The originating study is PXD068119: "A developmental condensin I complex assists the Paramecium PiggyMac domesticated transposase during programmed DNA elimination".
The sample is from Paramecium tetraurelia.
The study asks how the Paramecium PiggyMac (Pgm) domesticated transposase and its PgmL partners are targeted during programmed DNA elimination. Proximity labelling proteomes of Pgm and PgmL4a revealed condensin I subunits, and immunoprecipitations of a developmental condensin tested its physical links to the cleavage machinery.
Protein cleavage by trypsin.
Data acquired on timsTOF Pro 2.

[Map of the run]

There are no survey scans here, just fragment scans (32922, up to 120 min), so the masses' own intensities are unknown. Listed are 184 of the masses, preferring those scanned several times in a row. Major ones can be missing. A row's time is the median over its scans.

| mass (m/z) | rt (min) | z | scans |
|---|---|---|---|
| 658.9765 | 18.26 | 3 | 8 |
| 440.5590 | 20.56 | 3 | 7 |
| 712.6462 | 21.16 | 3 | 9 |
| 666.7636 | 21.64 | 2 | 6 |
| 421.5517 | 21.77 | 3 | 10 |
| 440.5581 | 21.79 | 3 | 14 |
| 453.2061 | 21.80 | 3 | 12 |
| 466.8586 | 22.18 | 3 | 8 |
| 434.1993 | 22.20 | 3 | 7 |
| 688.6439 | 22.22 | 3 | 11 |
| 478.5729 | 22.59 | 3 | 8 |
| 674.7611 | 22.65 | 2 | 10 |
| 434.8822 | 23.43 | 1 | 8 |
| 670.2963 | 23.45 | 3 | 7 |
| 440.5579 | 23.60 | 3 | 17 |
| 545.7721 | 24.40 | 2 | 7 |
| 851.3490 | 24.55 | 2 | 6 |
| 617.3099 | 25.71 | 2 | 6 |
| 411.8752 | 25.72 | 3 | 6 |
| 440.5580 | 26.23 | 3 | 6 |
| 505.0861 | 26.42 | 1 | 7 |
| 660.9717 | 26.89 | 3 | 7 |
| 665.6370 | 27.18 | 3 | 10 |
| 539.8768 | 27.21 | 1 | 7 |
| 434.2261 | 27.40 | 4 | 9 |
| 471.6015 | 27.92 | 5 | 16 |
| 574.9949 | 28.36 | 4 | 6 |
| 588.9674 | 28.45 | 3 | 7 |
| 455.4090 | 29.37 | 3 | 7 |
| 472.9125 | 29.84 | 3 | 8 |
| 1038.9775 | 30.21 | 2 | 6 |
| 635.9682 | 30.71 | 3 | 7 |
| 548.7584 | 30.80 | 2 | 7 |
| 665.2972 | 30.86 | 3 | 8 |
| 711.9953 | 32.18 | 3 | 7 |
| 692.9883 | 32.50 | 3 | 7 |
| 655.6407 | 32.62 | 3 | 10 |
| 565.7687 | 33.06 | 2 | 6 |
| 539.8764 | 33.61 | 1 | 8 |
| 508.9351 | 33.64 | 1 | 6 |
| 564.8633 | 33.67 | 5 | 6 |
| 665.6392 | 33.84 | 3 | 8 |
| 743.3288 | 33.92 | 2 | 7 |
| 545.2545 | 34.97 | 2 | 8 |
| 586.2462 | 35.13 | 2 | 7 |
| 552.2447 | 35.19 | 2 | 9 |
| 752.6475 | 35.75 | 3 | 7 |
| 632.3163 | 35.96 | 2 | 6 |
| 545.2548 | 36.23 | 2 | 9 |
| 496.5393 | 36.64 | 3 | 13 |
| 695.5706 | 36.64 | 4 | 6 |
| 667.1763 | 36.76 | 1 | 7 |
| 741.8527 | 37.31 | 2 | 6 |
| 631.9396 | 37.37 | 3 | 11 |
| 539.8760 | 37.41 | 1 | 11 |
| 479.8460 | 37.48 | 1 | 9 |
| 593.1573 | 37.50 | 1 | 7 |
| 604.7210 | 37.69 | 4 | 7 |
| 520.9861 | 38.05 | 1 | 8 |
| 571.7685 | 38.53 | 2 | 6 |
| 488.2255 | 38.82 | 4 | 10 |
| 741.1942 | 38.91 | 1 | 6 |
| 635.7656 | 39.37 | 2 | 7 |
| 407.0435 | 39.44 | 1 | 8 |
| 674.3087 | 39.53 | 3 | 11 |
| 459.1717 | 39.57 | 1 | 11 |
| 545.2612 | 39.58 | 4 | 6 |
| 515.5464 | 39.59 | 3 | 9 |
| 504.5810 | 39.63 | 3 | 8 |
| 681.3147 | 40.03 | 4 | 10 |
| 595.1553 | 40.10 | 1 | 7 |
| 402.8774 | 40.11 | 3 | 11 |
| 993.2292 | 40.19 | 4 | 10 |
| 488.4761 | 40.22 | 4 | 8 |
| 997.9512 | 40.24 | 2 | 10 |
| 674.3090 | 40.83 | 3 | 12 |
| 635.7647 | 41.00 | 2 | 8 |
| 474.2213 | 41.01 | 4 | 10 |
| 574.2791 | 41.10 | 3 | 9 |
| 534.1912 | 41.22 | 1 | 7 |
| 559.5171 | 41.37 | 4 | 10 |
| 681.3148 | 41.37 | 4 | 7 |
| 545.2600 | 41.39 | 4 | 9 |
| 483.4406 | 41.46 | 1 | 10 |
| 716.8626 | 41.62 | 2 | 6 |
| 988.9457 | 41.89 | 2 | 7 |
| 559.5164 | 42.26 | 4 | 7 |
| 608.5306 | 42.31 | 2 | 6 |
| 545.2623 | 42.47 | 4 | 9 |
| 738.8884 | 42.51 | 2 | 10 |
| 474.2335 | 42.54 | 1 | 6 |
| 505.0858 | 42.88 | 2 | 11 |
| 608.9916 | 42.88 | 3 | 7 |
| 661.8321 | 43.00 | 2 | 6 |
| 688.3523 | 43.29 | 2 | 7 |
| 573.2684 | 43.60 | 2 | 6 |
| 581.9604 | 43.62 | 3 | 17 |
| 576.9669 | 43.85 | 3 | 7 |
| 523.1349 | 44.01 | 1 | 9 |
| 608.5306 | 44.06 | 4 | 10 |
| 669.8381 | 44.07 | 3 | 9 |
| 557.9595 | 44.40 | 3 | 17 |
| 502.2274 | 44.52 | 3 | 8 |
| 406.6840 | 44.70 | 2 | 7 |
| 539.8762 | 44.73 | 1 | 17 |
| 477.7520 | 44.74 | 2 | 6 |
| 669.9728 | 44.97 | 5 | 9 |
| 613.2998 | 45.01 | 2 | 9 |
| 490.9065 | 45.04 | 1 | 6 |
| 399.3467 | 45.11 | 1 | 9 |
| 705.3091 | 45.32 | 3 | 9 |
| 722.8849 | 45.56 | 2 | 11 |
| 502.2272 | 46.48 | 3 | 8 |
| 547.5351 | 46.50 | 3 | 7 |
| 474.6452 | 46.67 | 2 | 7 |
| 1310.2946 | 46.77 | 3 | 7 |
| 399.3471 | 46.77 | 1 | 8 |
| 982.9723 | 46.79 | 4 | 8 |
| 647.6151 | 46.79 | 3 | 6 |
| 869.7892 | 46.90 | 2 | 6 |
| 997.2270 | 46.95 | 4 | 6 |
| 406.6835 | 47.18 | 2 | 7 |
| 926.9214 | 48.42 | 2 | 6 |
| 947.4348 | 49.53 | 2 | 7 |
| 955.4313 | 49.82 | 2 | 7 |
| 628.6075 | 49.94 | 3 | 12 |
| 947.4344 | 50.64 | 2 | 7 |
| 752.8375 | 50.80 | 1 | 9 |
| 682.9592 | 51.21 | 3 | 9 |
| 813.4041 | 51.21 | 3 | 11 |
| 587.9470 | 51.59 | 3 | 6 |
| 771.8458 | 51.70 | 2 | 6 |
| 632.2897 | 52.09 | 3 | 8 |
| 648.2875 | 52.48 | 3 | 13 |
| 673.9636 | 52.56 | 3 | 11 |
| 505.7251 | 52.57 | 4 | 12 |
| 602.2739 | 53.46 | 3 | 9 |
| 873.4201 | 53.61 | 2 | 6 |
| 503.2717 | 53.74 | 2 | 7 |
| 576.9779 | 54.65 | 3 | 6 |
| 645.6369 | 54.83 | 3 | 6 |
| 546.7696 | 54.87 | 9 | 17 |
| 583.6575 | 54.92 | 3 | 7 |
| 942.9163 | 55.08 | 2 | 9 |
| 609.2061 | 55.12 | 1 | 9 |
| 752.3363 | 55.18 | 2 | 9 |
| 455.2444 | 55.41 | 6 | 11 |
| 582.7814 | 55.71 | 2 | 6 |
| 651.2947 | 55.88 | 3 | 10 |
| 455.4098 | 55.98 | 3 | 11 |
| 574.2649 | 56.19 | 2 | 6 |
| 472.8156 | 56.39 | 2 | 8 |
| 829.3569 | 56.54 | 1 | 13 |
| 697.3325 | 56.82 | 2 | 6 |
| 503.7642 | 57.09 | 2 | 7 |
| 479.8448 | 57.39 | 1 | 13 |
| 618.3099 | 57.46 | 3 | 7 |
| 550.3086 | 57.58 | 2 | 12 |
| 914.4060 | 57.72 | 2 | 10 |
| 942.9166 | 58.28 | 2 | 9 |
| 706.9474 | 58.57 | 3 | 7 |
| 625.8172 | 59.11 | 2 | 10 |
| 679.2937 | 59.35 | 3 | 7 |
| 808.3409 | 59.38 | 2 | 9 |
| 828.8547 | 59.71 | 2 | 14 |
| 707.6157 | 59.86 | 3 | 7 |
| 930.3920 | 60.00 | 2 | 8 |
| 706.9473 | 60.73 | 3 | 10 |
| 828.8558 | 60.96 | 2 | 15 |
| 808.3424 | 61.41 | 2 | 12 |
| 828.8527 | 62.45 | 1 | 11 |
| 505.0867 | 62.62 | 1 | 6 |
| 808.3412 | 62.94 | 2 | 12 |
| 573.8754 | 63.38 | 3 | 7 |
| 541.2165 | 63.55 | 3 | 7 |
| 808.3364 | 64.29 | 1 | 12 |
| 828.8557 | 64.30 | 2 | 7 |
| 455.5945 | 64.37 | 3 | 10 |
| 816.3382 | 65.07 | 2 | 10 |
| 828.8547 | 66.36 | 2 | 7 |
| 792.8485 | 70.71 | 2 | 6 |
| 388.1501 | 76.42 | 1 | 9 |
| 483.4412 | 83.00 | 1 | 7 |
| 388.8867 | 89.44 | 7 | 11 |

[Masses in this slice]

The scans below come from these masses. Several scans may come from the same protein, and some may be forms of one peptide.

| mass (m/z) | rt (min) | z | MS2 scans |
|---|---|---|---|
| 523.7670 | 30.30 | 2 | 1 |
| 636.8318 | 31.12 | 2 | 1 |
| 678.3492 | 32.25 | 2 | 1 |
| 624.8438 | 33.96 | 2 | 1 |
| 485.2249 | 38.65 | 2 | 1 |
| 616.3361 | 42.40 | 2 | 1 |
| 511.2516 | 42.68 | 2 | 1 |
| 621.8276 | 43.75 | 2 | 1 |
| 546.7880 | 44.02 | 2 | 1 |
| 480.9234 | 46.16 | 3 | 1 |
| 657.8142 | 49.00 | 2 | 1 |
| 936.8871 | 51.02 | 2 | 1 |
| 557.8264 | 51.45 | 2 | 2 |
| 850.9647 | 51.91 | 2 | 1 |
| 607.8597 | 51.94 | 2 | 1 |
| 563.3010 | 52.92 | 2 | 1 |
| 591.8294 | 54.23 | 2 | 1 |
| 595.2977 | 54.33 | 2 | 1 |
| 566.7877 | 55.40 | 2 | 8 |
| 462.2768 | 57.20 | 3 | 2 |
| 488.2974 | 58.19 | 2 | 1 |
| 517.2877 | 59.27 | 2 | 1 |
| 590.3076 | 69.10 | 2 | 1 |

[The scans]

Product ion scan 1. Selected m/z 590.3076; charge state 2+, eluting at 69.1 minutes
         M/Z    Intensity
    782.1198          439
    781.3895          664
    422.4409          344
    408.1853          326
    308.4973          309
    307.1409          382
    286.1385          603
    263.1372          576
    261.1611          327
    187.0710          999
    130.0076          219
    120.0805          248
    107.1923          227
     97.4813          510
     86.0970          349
Possible sequences:
  DAVIFLVDC(+57.02)K (fairly confident, 90%)
Fragment assignments:
86.0970 imm L/I
120.0805 imm F
187.0710 b2
261.1611 int IF
286.1385 b3
307.1409 y2
781.3895 y6

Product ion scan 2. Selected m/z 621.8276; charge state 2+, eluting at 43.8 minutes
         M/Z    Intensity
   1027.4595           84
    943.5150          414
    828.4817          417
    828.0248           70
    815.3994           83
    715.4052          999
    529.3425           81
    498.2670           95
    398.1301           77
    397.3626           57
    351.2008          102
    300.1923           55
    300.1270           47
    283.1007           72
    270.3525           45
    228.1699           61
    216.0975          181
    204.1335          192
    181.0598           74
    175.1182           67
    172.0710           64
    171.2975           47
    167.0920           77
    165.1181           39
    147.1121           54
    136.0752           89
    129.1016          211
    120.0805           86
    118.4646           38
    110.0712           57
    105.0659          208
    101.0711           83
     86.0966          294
Possible sequences:
  NGQDIGELQLR (confident, 99%)
Fragment assignments:
86.0966 imm L/I
101.0711 imm Q
172.0710 b2
175.1182 y1
283.1007 b3-NH3
300.1270 b3
398.1301 b4-NH3
529.3425 y4
715.4052 y6
828.4817 y7
943.5150 y8

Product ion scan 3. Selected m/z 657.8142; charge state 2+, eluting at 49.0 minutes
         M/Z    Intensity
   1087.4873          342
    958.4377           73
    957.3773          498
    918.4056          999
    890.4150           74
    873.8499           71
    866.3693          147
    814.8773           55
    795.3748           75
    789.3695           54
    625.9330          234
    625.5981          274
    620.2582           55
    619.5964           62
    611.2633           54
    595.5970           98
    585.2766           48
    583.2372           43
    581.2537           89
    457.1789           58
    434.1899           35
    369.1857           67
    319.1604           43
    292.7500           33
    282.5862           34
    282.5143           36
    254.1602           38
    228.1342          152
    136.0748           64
Possible sequences:
  VQEYTLFDGDK (confident, 99%)
Fragment assignments:
136.0748 imm Y
228.1342 b2
319.1604 y3
434.1899 y4
581.2537 y5
795.3748 y7
958.4377 y8
1087.4873 y9

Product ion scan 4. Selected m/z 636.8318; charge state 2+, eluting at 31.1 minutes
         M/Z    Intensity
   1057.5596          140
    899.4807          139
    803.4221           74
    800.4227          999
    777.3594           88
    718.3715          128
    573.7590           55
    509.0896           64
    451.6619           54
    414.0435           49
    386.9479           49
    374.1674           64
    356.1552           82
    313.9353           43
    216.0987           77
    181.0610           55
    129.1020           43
Possible sequences:
  SQSAVPTELANR (fairly confident, 90%)
Fragment assignments:
216.0987 b2
356.1552 b4-H2O
374.1674 b4
800.4227 y7
899.4807 y8
1057.5596 y10

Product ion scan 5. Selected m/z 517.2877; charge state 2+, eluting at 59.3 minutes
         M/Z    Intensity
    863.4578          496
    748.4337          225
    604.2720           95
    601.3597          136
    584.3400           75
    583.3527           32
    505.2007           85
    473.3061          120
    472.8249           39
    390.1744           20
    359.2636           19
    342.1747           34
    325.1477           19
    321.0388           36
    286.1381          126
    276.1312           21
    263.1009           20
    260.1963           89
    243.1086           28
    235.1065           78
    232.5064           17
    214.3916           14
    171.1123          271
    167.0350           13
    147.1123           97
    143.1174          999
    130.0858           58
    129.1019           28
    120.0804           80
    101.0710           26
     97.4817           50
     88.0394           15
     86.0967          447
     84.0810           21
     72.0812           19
Possible sequences:
  GLDFQNVLK (confident, 99%)
Fragment assignments:
72.0812 imm V
84.0810 imm K-NH3
86.0967 imm L/I
88.0394 imm D
101.0710 imm Q
120.0804 imm F
129.1019 y1-H2O
130.0858 y1-NH3
143.1174 a2
147.1123 y1
171.1123 b2
235.1065 int DF-CO
243.1086 int QN
260.1963 y2
263.1009 int DF
276.1312 int FQ
286.1381 b3
342.1747 int QNV
359.2636 y3
390.1744 int FQN
473.3061 y4
505.2007 int DFQN
584.3400 y5-NH3
601.3597 y5
748.4337 y6
863.4578 y7

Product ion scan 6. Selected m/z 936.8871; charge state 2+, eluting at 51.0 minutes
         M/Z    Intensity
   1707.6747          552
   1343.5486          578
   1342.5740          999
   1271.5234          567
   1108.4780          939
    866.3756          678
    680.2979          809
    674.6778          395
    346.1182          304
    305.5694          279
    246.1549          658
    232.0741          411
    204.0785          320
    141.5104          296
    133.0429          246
Possible sequences:
  C(+57.02)ANGQAYNQWGDFDAR (confident, 99%)
Fragment assignments:
133.0429 a1
204.0785 a2
232.0741 b2
246.1549 y2
346.1182 b3
680.2979 y6
866.3756 y7
1108.4780 y9
1342.5740 y11

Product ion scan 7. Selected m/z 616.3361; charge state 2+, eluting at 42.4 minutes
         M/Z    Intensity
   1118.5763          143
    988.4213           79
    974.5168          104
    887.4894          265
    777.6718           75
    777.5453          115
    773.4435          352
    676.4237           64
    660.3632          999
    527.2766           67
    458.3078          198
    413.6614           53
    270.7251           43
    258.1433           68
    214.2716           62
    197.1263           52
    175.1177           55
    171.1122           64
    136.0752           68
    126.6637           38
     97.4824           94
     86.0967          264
Possible sequences:
  LGSSNISDAIVR (confident, 99%)
Fragment assignments:
86.0967 imm L/I
171.1122 b2
175.1177 y1
258.1433 b3
458.3078 y4
660.3632 y6
773.4435 y7
887.4894 y8
974.5168 y9
1118.5763 y11

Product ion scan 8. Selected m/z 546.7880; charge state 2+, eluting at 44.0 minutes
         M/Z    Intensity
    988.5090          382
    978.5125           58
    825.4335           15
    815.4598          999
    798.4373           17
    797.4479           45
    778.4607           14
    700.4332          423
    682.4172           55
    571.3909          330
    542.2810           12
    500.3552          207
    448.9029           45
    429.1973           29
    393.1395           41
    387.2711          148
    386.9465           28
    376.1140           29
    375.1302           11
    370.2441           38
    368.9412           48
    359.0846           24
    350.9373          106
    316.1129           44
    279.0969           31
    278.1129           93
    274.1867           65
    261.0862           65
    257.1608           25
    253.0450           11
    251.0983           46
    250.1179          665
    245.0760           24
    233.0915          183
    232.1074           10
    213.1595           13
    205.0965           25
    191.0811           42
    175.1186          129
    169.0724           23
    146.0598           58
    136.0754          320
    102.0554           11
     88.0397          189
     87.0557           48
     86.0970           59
Possible sequences:
  NYDEAILVR (confident, 99%)
Fragment assignments:
86.0970 imm L/I
87.0557 a1
88.0397 imm D
102.0554 imm E
136.0754 imm Y
175.1186 y1
213.1595 int LV
245.0760 int DE
250.1179 a2
257.1608 y2-NH3
261.0862 b2-NH3
274.1867 y2
278.1129 b2
279.0969 int YD
316.1129 int DEA
370.2441 y3-NH3
375.1302 b3-H2O
376.1140 b3-NH3
387.2711 y3
393.1395 b3
429.1973 int DEAI
500.3552 y4
571.3909 y5
682.4172 y6-H2O
700.4332 y6
797.4479 y7-H2O
798.4373 y7-NH3
815.4598 y7

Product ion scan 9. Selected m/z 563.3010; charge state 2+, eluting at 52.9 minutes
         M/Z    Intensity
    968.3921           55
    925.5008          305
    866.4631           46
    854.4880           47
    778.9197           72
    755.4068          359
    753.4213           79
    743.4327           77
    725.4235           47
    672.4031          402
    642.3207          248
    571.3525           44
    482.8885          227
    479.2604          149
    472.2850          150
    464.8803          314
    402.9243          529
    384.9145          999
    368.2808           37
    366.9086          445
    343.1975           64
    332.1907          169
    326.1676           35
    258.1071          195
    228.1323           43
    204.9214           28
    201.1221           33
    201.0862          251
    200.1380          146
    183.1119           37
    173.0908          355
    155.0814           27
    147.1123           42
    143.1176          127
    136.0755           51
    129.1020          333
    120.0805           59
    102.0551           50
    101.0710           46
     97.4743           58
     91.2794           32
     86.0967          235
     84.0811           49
Possible sequences:
  AEGILYFGQK (confident, 99%)
Fragment assignments:
84.0811 imm K-NH3
86.0967 imm L/I
101.0710 imm Q
102.0551 imm E
120.0805 imm F
129.1020 y1-H2O
136.0755 imm Y
147.1123 y1
173.0908 a2
201.0862 b2
258.1071 b3
332.1907 y3
479.2604 y4
642.3207 y5
755.4068 y6
925.5008 y8

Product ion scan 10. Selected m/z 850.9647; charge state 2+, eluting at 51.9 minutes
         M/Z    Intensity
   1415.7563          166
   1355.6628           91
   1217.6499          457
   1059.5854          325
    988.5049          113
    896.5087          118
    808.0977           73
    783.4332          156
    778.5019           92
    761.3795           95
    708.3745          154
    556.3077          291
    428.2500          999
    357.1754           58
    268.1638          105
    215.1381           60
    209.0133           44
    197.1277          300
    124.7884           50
Possible sequences:
  LTAPTGTYIQVGAPPSK (confident, 99%)
Fragment assignments:
197.1277 b2-H2O
215.1381 b2
268.1638 b3-H2O
357.1754 int PTGT
428.2500 y4
556.3077 y6
708.3745 y14^2
783.4332 y8
896.5087 y9
1059.5854 y10
1217.6499 y12
1415.7563 y14

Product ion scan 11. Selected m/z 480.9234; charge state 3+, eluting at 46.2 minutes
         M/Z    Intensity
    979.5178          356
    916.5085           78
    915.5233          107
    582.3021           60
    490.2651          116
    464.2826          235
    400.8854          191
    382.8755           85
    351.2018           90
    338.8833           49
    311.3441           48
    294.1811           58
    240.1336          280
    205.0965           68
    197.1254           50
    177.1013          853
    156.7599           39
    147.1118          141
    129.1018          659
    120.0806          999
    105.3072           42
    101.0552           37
Possible sequences:
  GFEKPGM(+15.99)TLIGFK (confident, 98%)
Fragment assignments:
120.0806 imm F
129.1018 y1-H2O
147.1118 y1
177.1013 a2
205.0965 b2
294.1811 y2
351.2018 y3
464.2826 y4
490.2651 y9^2
915.5233 y9-CH4SO
979.5178 y9

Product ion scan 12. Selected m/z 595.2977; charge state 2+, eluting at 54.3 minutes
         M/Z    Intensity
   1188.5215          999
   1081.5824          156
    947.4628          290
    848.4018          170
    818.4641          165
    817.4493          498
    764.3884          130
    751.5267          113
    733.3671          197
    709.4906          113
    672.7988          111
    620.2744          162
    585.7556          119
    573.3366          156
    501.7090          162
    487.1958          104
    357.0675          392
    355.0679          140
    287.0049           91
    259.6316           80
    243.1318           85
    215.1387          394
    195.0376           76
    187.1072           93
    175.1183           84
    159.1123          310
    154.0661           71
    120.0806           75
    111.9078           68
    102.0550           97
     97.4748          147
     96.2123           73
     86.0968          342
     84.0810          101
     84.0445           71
Possible sequences:
  EIVDLC(+57.02)LD(+57.02)R (leaning, 75%)
Fragment assignments:
84.0445 imm E-H2O
86.0968 imm L/I
102.0550 a1
175.1183 y1
215.1387 a2
243.1318 b2
620.2744 y4
733.3671 y5
848.4018 y6
947.4628 y7

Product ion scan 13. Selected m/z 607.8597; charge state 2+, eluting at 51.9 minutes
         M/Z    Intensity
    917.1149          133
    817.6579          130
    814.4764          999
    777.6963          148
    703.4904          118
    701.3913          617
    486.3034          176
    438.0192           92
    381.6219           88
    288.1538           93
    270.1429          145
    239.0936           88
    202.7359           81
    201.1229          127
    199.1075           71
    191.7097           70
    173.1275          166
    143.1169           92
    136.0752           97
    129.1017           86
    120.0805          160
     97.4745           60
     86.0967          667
Possible sequences:
  LSSILNTPTIR (confident, 99%)
Fragment assignments:
86.0967 imm L/I
173.1275 a2
199.1075 int TP
201.1229 b2
270.1429 b3-H2O
288.1538 b3
486.3034 y4
701.3913 y6
814.4764 y7

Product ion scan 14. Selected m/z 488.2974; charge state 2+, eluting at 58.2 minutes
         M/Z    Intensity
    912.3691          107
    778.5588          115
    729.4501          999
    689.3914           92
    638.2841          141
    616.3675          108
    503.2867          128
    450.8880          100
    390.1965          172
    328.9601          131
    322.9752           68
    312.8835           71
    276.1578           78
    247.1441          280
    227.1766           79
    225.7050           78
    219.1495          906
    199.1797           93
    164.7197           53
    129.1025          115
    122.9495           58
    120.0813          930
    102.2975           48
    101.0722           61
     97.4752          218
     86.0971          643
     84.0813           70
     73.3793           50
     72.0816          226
Possible sequences:
  FVLLLNEK (confident, 99%)
Fragment assignments:
72.0816 imm V
84.0813 imm K-NH3
86.0971 imm L/I
120.0813 imm F
129.1025 y1-H2O
199.1797 int LL-CO
219.1495 a2
227.1766 int LL
247.1441 b2
276.1578 y2
390.1965 y3
503.2867 y4
616.3675 y5
729.4501 y6

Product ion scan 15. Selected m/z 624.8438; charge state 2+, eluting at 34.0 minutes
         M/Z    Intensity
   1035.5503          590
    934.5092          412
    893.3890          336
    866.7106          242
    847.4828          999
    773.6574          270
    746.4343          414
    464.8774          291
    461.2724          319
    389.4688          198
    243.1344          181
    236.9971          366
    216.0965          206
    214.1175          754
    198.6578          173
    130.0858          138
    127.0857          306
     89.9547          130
Possible sequences:
  VNTSTATLGLSGK (fairly confident, 90%)
Fragment assignments:
130.0858 y1-NH3
214.1175 b2
216.0965 int NT
461.2724 y5
746.4343 y8
847.4828 y9
934.5092 y10
1035.5503 y11

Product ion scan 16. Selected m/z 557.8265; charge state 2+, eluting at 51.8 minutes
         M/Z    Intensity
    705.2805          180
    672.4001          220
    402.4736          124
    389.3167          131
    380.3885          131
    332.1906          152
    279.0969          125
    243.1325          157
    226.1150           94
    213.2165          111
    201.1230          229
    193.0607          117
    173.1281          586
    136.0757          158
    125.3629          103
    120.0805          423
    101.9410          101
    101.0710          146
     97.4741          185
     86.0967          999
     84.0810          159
Possible sequences: no reliable match

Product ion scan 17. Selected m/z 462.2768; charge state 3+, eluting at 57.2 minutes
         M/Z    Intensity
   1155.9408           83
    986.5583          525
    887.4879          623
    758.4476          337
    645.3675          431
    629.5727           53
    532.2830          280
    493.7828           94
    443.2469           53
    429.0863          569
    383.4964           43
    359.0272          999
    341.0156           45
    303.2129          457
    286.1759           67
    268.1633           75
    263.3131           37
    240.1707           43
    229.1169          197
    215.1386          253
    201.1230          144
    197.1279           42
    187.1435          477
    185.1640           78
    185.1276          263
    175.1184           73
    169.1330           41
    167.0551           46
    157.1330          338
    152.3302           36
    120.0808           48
Possible sequences:
  LATIVEILNDKR (confident, 99%)
Fragment assignments:
157.1330 a2
175.1184 y1
185.1276 b2
187.1435 int TI-CO
197.1279 int TI-H2O
201.1230 int VE-CO
215.1386 int TI
229.1169 int VE
268.1633 b3-H2O
286.1759 b3
303.2129 y2
443.2469 int TIVE
493.7828 y8^2
532.2830 y4
645.3675 y5
758.4476 y6
887.4879 y7
986.5583 y8

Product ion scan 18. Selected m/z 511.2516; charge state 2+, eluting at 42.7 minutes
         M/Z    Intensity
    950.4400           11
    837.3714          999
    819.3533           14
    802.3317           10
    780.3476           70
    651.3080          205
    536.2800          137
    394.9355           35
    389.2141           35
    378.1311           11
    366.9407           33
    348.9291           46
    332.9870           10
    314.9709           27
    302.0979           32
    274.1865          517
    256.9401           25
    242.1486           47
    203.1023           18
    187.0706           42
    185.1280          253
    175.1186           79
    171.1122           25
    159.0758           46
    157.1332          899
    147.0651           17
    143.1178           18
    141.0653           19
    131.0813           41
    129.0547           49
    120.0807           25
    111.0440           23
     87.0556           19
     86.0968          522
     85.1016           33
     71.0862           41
Possible sequences:
  ALGEDFDVR (confident, 99%)
Fragment assignments:
86.0968 imm L/I
120.0807 imm F
143.1178 int LG-CO
157.1332 a2
159.0758 int GE-CO
171.1122 int LG
175.1186 y1
185.1280 b2
187.0706 int GE
242.1486 b3
274.1865 y2
302.0979 int GED
378.1311 int DFD
389.2141 y3
536.2800 y4
651.3080 y5
780.3476 y6
819.3533 y7-H2O
837.3714 y7

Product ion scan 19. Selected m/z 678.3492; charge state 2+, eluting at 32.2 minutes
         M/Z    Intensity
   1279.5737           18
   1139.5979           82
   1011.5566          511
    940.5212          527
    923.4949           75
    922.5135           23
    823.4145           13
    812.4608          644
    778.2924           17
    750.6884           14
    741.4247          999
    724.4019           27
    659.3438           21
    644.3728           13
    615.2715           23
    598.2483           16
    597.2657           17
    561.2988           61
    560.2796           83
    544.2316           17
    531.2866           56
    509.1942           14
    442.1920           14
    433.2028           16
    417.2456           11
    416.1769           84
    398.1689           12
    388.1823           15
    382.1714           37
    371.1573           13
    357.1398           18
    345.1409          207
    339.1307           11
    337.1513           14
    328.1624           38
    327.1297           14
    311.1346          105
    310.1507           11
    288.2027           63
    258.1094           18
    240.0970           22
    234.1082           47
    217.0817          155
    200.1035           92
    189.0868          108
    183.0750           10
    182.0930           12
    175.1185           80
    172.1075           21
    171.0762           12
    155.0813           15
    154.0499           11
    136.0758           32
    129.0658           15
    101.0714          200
Possible sequences:
  SEQAQAPINEIR (confident, 99%)
Fragment assignments:
101.0714 imm Q
172.1075 int QA-CO
175.1185 y1
189.0868 a2
200.1035 int QA
217.0817 b2
240.0970 int EQ-H2O
258.1094 int EQ
288.2027 y2
327.1297 b3-H2O
328.1624 int QAQ
345.1409 b3
388.1823 a4
398.1689 b4-H2O
416.1769 b4
417.2456 y3
531.2866 y4
544.2316 b5
597.2657 b6-H2O
598.2483 b6-NH3
615.2715 b6
644.3728 y5
724.4019 y6-NH3
741.4247 y6
812.4608 y7
922.5135 y8-H2O
923.4949 y8-NH3
940.5212 y8
1011.5566 y9

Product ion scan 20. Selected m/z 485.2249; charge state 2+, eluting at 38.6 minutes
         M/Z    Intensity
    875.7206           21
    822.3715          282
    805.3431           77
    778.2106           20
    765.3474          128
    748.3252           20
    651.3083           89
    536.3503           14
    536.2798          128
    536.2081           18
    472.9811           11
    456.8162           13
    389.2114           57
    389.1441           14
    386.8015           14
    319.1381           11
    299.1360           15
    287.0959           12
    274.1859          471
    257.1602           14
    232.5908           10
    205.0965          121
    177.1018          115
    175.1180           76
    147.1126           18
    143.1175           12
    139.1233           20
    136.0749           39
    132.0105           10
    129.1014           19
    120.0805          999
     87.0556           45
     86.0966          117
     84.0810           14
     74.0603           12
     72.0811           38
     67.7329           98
Possible sequences:
  FGNDFDVR (confident, 99%)
Fragment assignments:
72.0811 imm V
87.0556 imm N
120.0805 imm F
175.1180 y1
177.1018 a2
205.0965 b2
257.1602 y2-NH3
274.1859 y2
287.0959 int GND
319.1381 b3
389.2114 y3
536.2798 y4
651.3083 y5
748.3252 y6-NH3
765.3474 y6
805.3431 y7-NH3
822.3715 y7

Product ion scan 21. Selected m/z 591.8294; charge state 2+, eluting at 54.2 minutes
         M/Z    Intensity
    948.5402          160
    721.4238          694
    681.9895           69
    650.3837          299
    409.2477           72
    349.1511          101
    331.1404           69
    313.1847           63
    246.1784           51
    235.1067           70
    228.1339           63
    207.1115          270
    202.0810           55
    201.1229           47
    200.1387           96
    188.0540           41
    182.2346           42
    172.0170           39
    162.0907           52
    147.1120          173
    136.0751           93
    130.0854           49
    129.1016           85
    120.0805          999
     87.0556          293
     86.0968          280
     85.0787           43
Possible sequences:
  FSNIALQYVK (confident, 99%)
Fragment assignments:
86.0968 imm L/I
87.0556 imm N
120.0805 imm F
129.1016 y1-H2O
130.0854 y1-NH3
136.0751 imm Y
147.1120 y1
200.1387 int NI-CO
202.0810 int SN
207.1115 a2
228.1339 int NI
235.1067 b2
246.1784 y2
313.1847 int ALQ
331.1404 b3-H2O
349.1511 b3
409.2477 y3
650.3837 y5
721.4238 y6
948.5402 y8

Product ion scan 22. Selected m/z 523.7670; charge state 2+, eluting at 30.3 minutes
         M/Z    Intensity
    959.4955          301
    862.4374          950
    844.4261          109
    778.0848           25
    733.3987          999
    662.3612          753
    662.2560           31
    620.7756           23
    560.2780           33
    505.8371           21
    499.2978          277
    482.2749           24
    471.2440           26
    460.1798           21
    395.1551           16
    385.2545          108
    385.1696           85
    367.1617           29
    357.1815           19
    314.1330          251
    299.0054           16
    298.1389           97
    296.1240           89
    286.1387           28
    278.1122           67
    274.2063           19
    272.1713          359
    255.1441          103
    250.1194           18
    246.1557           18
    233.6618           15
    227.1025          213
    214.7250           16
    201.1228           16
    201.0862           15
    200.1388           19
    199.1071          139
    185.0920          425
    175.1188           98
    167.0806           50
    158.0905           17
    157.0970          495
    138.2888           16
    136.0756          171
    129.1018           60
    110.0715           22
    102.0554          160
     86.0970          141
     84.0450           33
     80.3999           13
Possible sequences:
  SPEAYNIPR (confident, 99%)
Fragment assignments:
84.0450 imm E-H2O
86.0970 imm L/I
102.0554 imm E
136.0756 imm Y
157.0970 a2
158.0905 y1-NH3
167.0806 b2-H2O
175.1188 y1
185.0920 b2
199.1071 int PE-CO
201.0862 int EA
227.1025 int PE
250.1194 int YN-CO
255.1441 y2-NH3
272.1713 y2
278.1122 int YN
286.1387 a3
296.1240 b3-H2O
298.1389 int PEA
314.1330 b3
367.1617 b4-H2O
385.1696 b4
385.2545 y3
471.2440 y8-H2O^2
482.2749 y4-NH3
499.2978 y4
662.3612 y5
733.3987 y6
844.4261 y7-H2O
862.4374 y7
959.4955 y8

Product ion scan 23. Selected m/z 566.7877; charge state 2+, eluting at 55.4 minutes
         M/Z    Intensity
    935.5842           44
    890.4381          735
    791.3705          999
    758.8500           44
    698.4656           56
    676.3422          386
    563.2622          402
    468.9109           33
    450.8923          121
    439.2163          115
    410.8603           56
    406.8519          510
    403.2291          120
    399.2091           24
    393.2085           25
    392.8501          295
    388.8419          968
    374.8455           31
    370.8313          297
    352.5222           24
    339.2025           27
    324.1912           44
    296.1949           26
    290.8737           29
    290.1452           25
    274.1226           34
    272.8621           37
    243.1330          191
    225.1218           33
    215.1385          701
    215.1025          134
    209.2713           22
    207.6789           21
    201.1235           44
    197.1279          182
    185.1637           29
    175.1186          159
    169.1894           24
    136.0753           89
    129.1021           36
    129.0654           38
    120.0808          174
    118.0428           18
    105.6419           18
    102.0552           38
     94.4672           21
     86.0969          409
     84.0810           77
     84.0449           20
Possible sequences:
  EIVDLC(+57.02)LDR (confident, 99%)
Fragment assignments:
84.0449 imm E-H2O
86.0969 imm L/I
102.0552 a1
175.1186 y1
215.1025 int VD
215.1385 a2
225.1218 b2-H2O
243.1330 b2
274.1226 int LC(+57.02)
290.1452 y2
324.1912 b3-H2O
403.2291 y3
439.2163 b4-H2O
563.2622 y4
676.3422 y5
791.3705 y6
890.4381 y7

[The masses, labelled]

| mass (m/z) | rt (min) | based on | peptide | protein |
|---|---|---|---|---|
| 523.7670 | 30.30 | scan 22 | SPEAYNIPR | 40S ribosomal protein S18 (A0DY77) |
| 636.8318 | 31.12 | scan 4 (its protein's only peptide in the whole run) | SQSAVPTELANR | lipid-A-disaccharide synthase (A0C364) (rests on one peptide) |
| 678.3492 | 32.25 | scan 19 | SEQAQAPINEIR | DNA/RNA-binding protein Alba-like domain-containing protein (A0BUC6) |
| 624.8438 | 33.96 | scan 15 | VNTSTATLGLSGK | Uncharacterized protein (A0CY71) |
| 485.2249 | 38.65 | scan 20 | FGNDFDVR | KdB2 |
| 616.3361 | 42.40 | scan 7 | LGSSNISDAIVR | Uncharacterized protein (A0CY71) |
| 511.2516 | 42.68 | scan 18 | ALGEDFDVR | KdB2 |
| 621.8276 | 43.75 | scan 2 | NGQDIGELQLR | Uncharacterized protein (A0DSX0) |
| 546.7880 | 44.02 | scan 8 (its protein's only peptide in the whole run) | NYDEAILVR | Uncharacterized protein (A0E8M7) (rests on one peptide) |
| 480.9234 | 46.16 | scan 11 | GFEKPGM(+15.99)TLIGFK | ku70-2 |
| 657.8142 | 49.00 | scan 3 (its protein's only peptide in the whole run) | VQEYTLFDGDK | Fructose-bisphosphatase (A0DTS1) (rests on one peptide) |
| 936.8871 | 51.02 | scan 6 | C(+57.02)ANGQAYNQWGDFDAR | KdB2 |
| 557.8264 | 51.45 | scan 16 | no label | - |
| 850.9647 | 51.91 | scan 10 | LTAPTGTYIQVGAPPSK | Enoyl reductase (ER) domain-containing protein (A0DCB5) |
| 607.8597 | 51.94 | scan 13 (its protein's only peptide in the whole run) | LSSILNTPTIR | WASH complex subunit strumpellin (A0DY11) (rests on one peptide) |
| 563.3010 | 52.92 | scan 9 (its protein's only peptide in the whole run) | AEGILYFGQK | Enoyl reductase (ER) domain-containing protein (A0DM15) (rests on one peptide) |
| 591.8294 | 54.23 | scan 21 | FSNIALQYVK | Uncharacterized protein (A0DSX0) |
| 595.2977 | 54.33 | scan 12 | EIVDLC(+57.02)LD(+57.02)R (uncertain) | alphaPT2, if the peptide is right |
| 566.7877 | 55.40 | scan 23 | EIVDLC(+57.02)LDR | alphaPT2 |
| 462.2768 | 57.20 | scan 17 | LATIVEILNDKR | KOW domain-containing protein (A0DIQ7) |
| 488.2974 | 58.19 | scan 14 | FVLLLNEK | Spindle assembly abnormal protein 6 N-terminal domain-containing protein (A0BK43) |
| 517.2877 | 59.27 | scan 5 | GLDFQNVLK | Ribosomal protein L23/L25 N-terminal domain-containing protein (A0E9R4) |
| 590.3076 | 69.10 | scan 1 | DAVIFLVDC(+57.02)K | ku70-2 |

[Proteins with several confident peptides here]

- Scans 1 and 11: 2 peptides of Chromosome undetermined scaffold_25, whole genome shotgun sequence (ku70-2, Q4LBE8). These scans cover residues 39-48 and 336-348 of its 603 residues.
- Scans 2 and 21: 2 peptides of Uncharacterized protein (GSPATT00019830001, A0DSX0). These scans cover residues 97-107 and 542-551 of its 864 residues.
- Scans 6, 18 and 20: 3 peptides of Chromosome undetermined scaffold_20, whole genome shotgun sequence (KdB2, Q3SD85). These scans cover residues 31-39, 82-89 and 234-249 of its 315 residues.
- Scans 7 and 15: 2 peptides of Uncharacterized protein (GSPATT00039076001, A0CY71). These scans cover residues 109-120 and 258-270 of its 310 residues.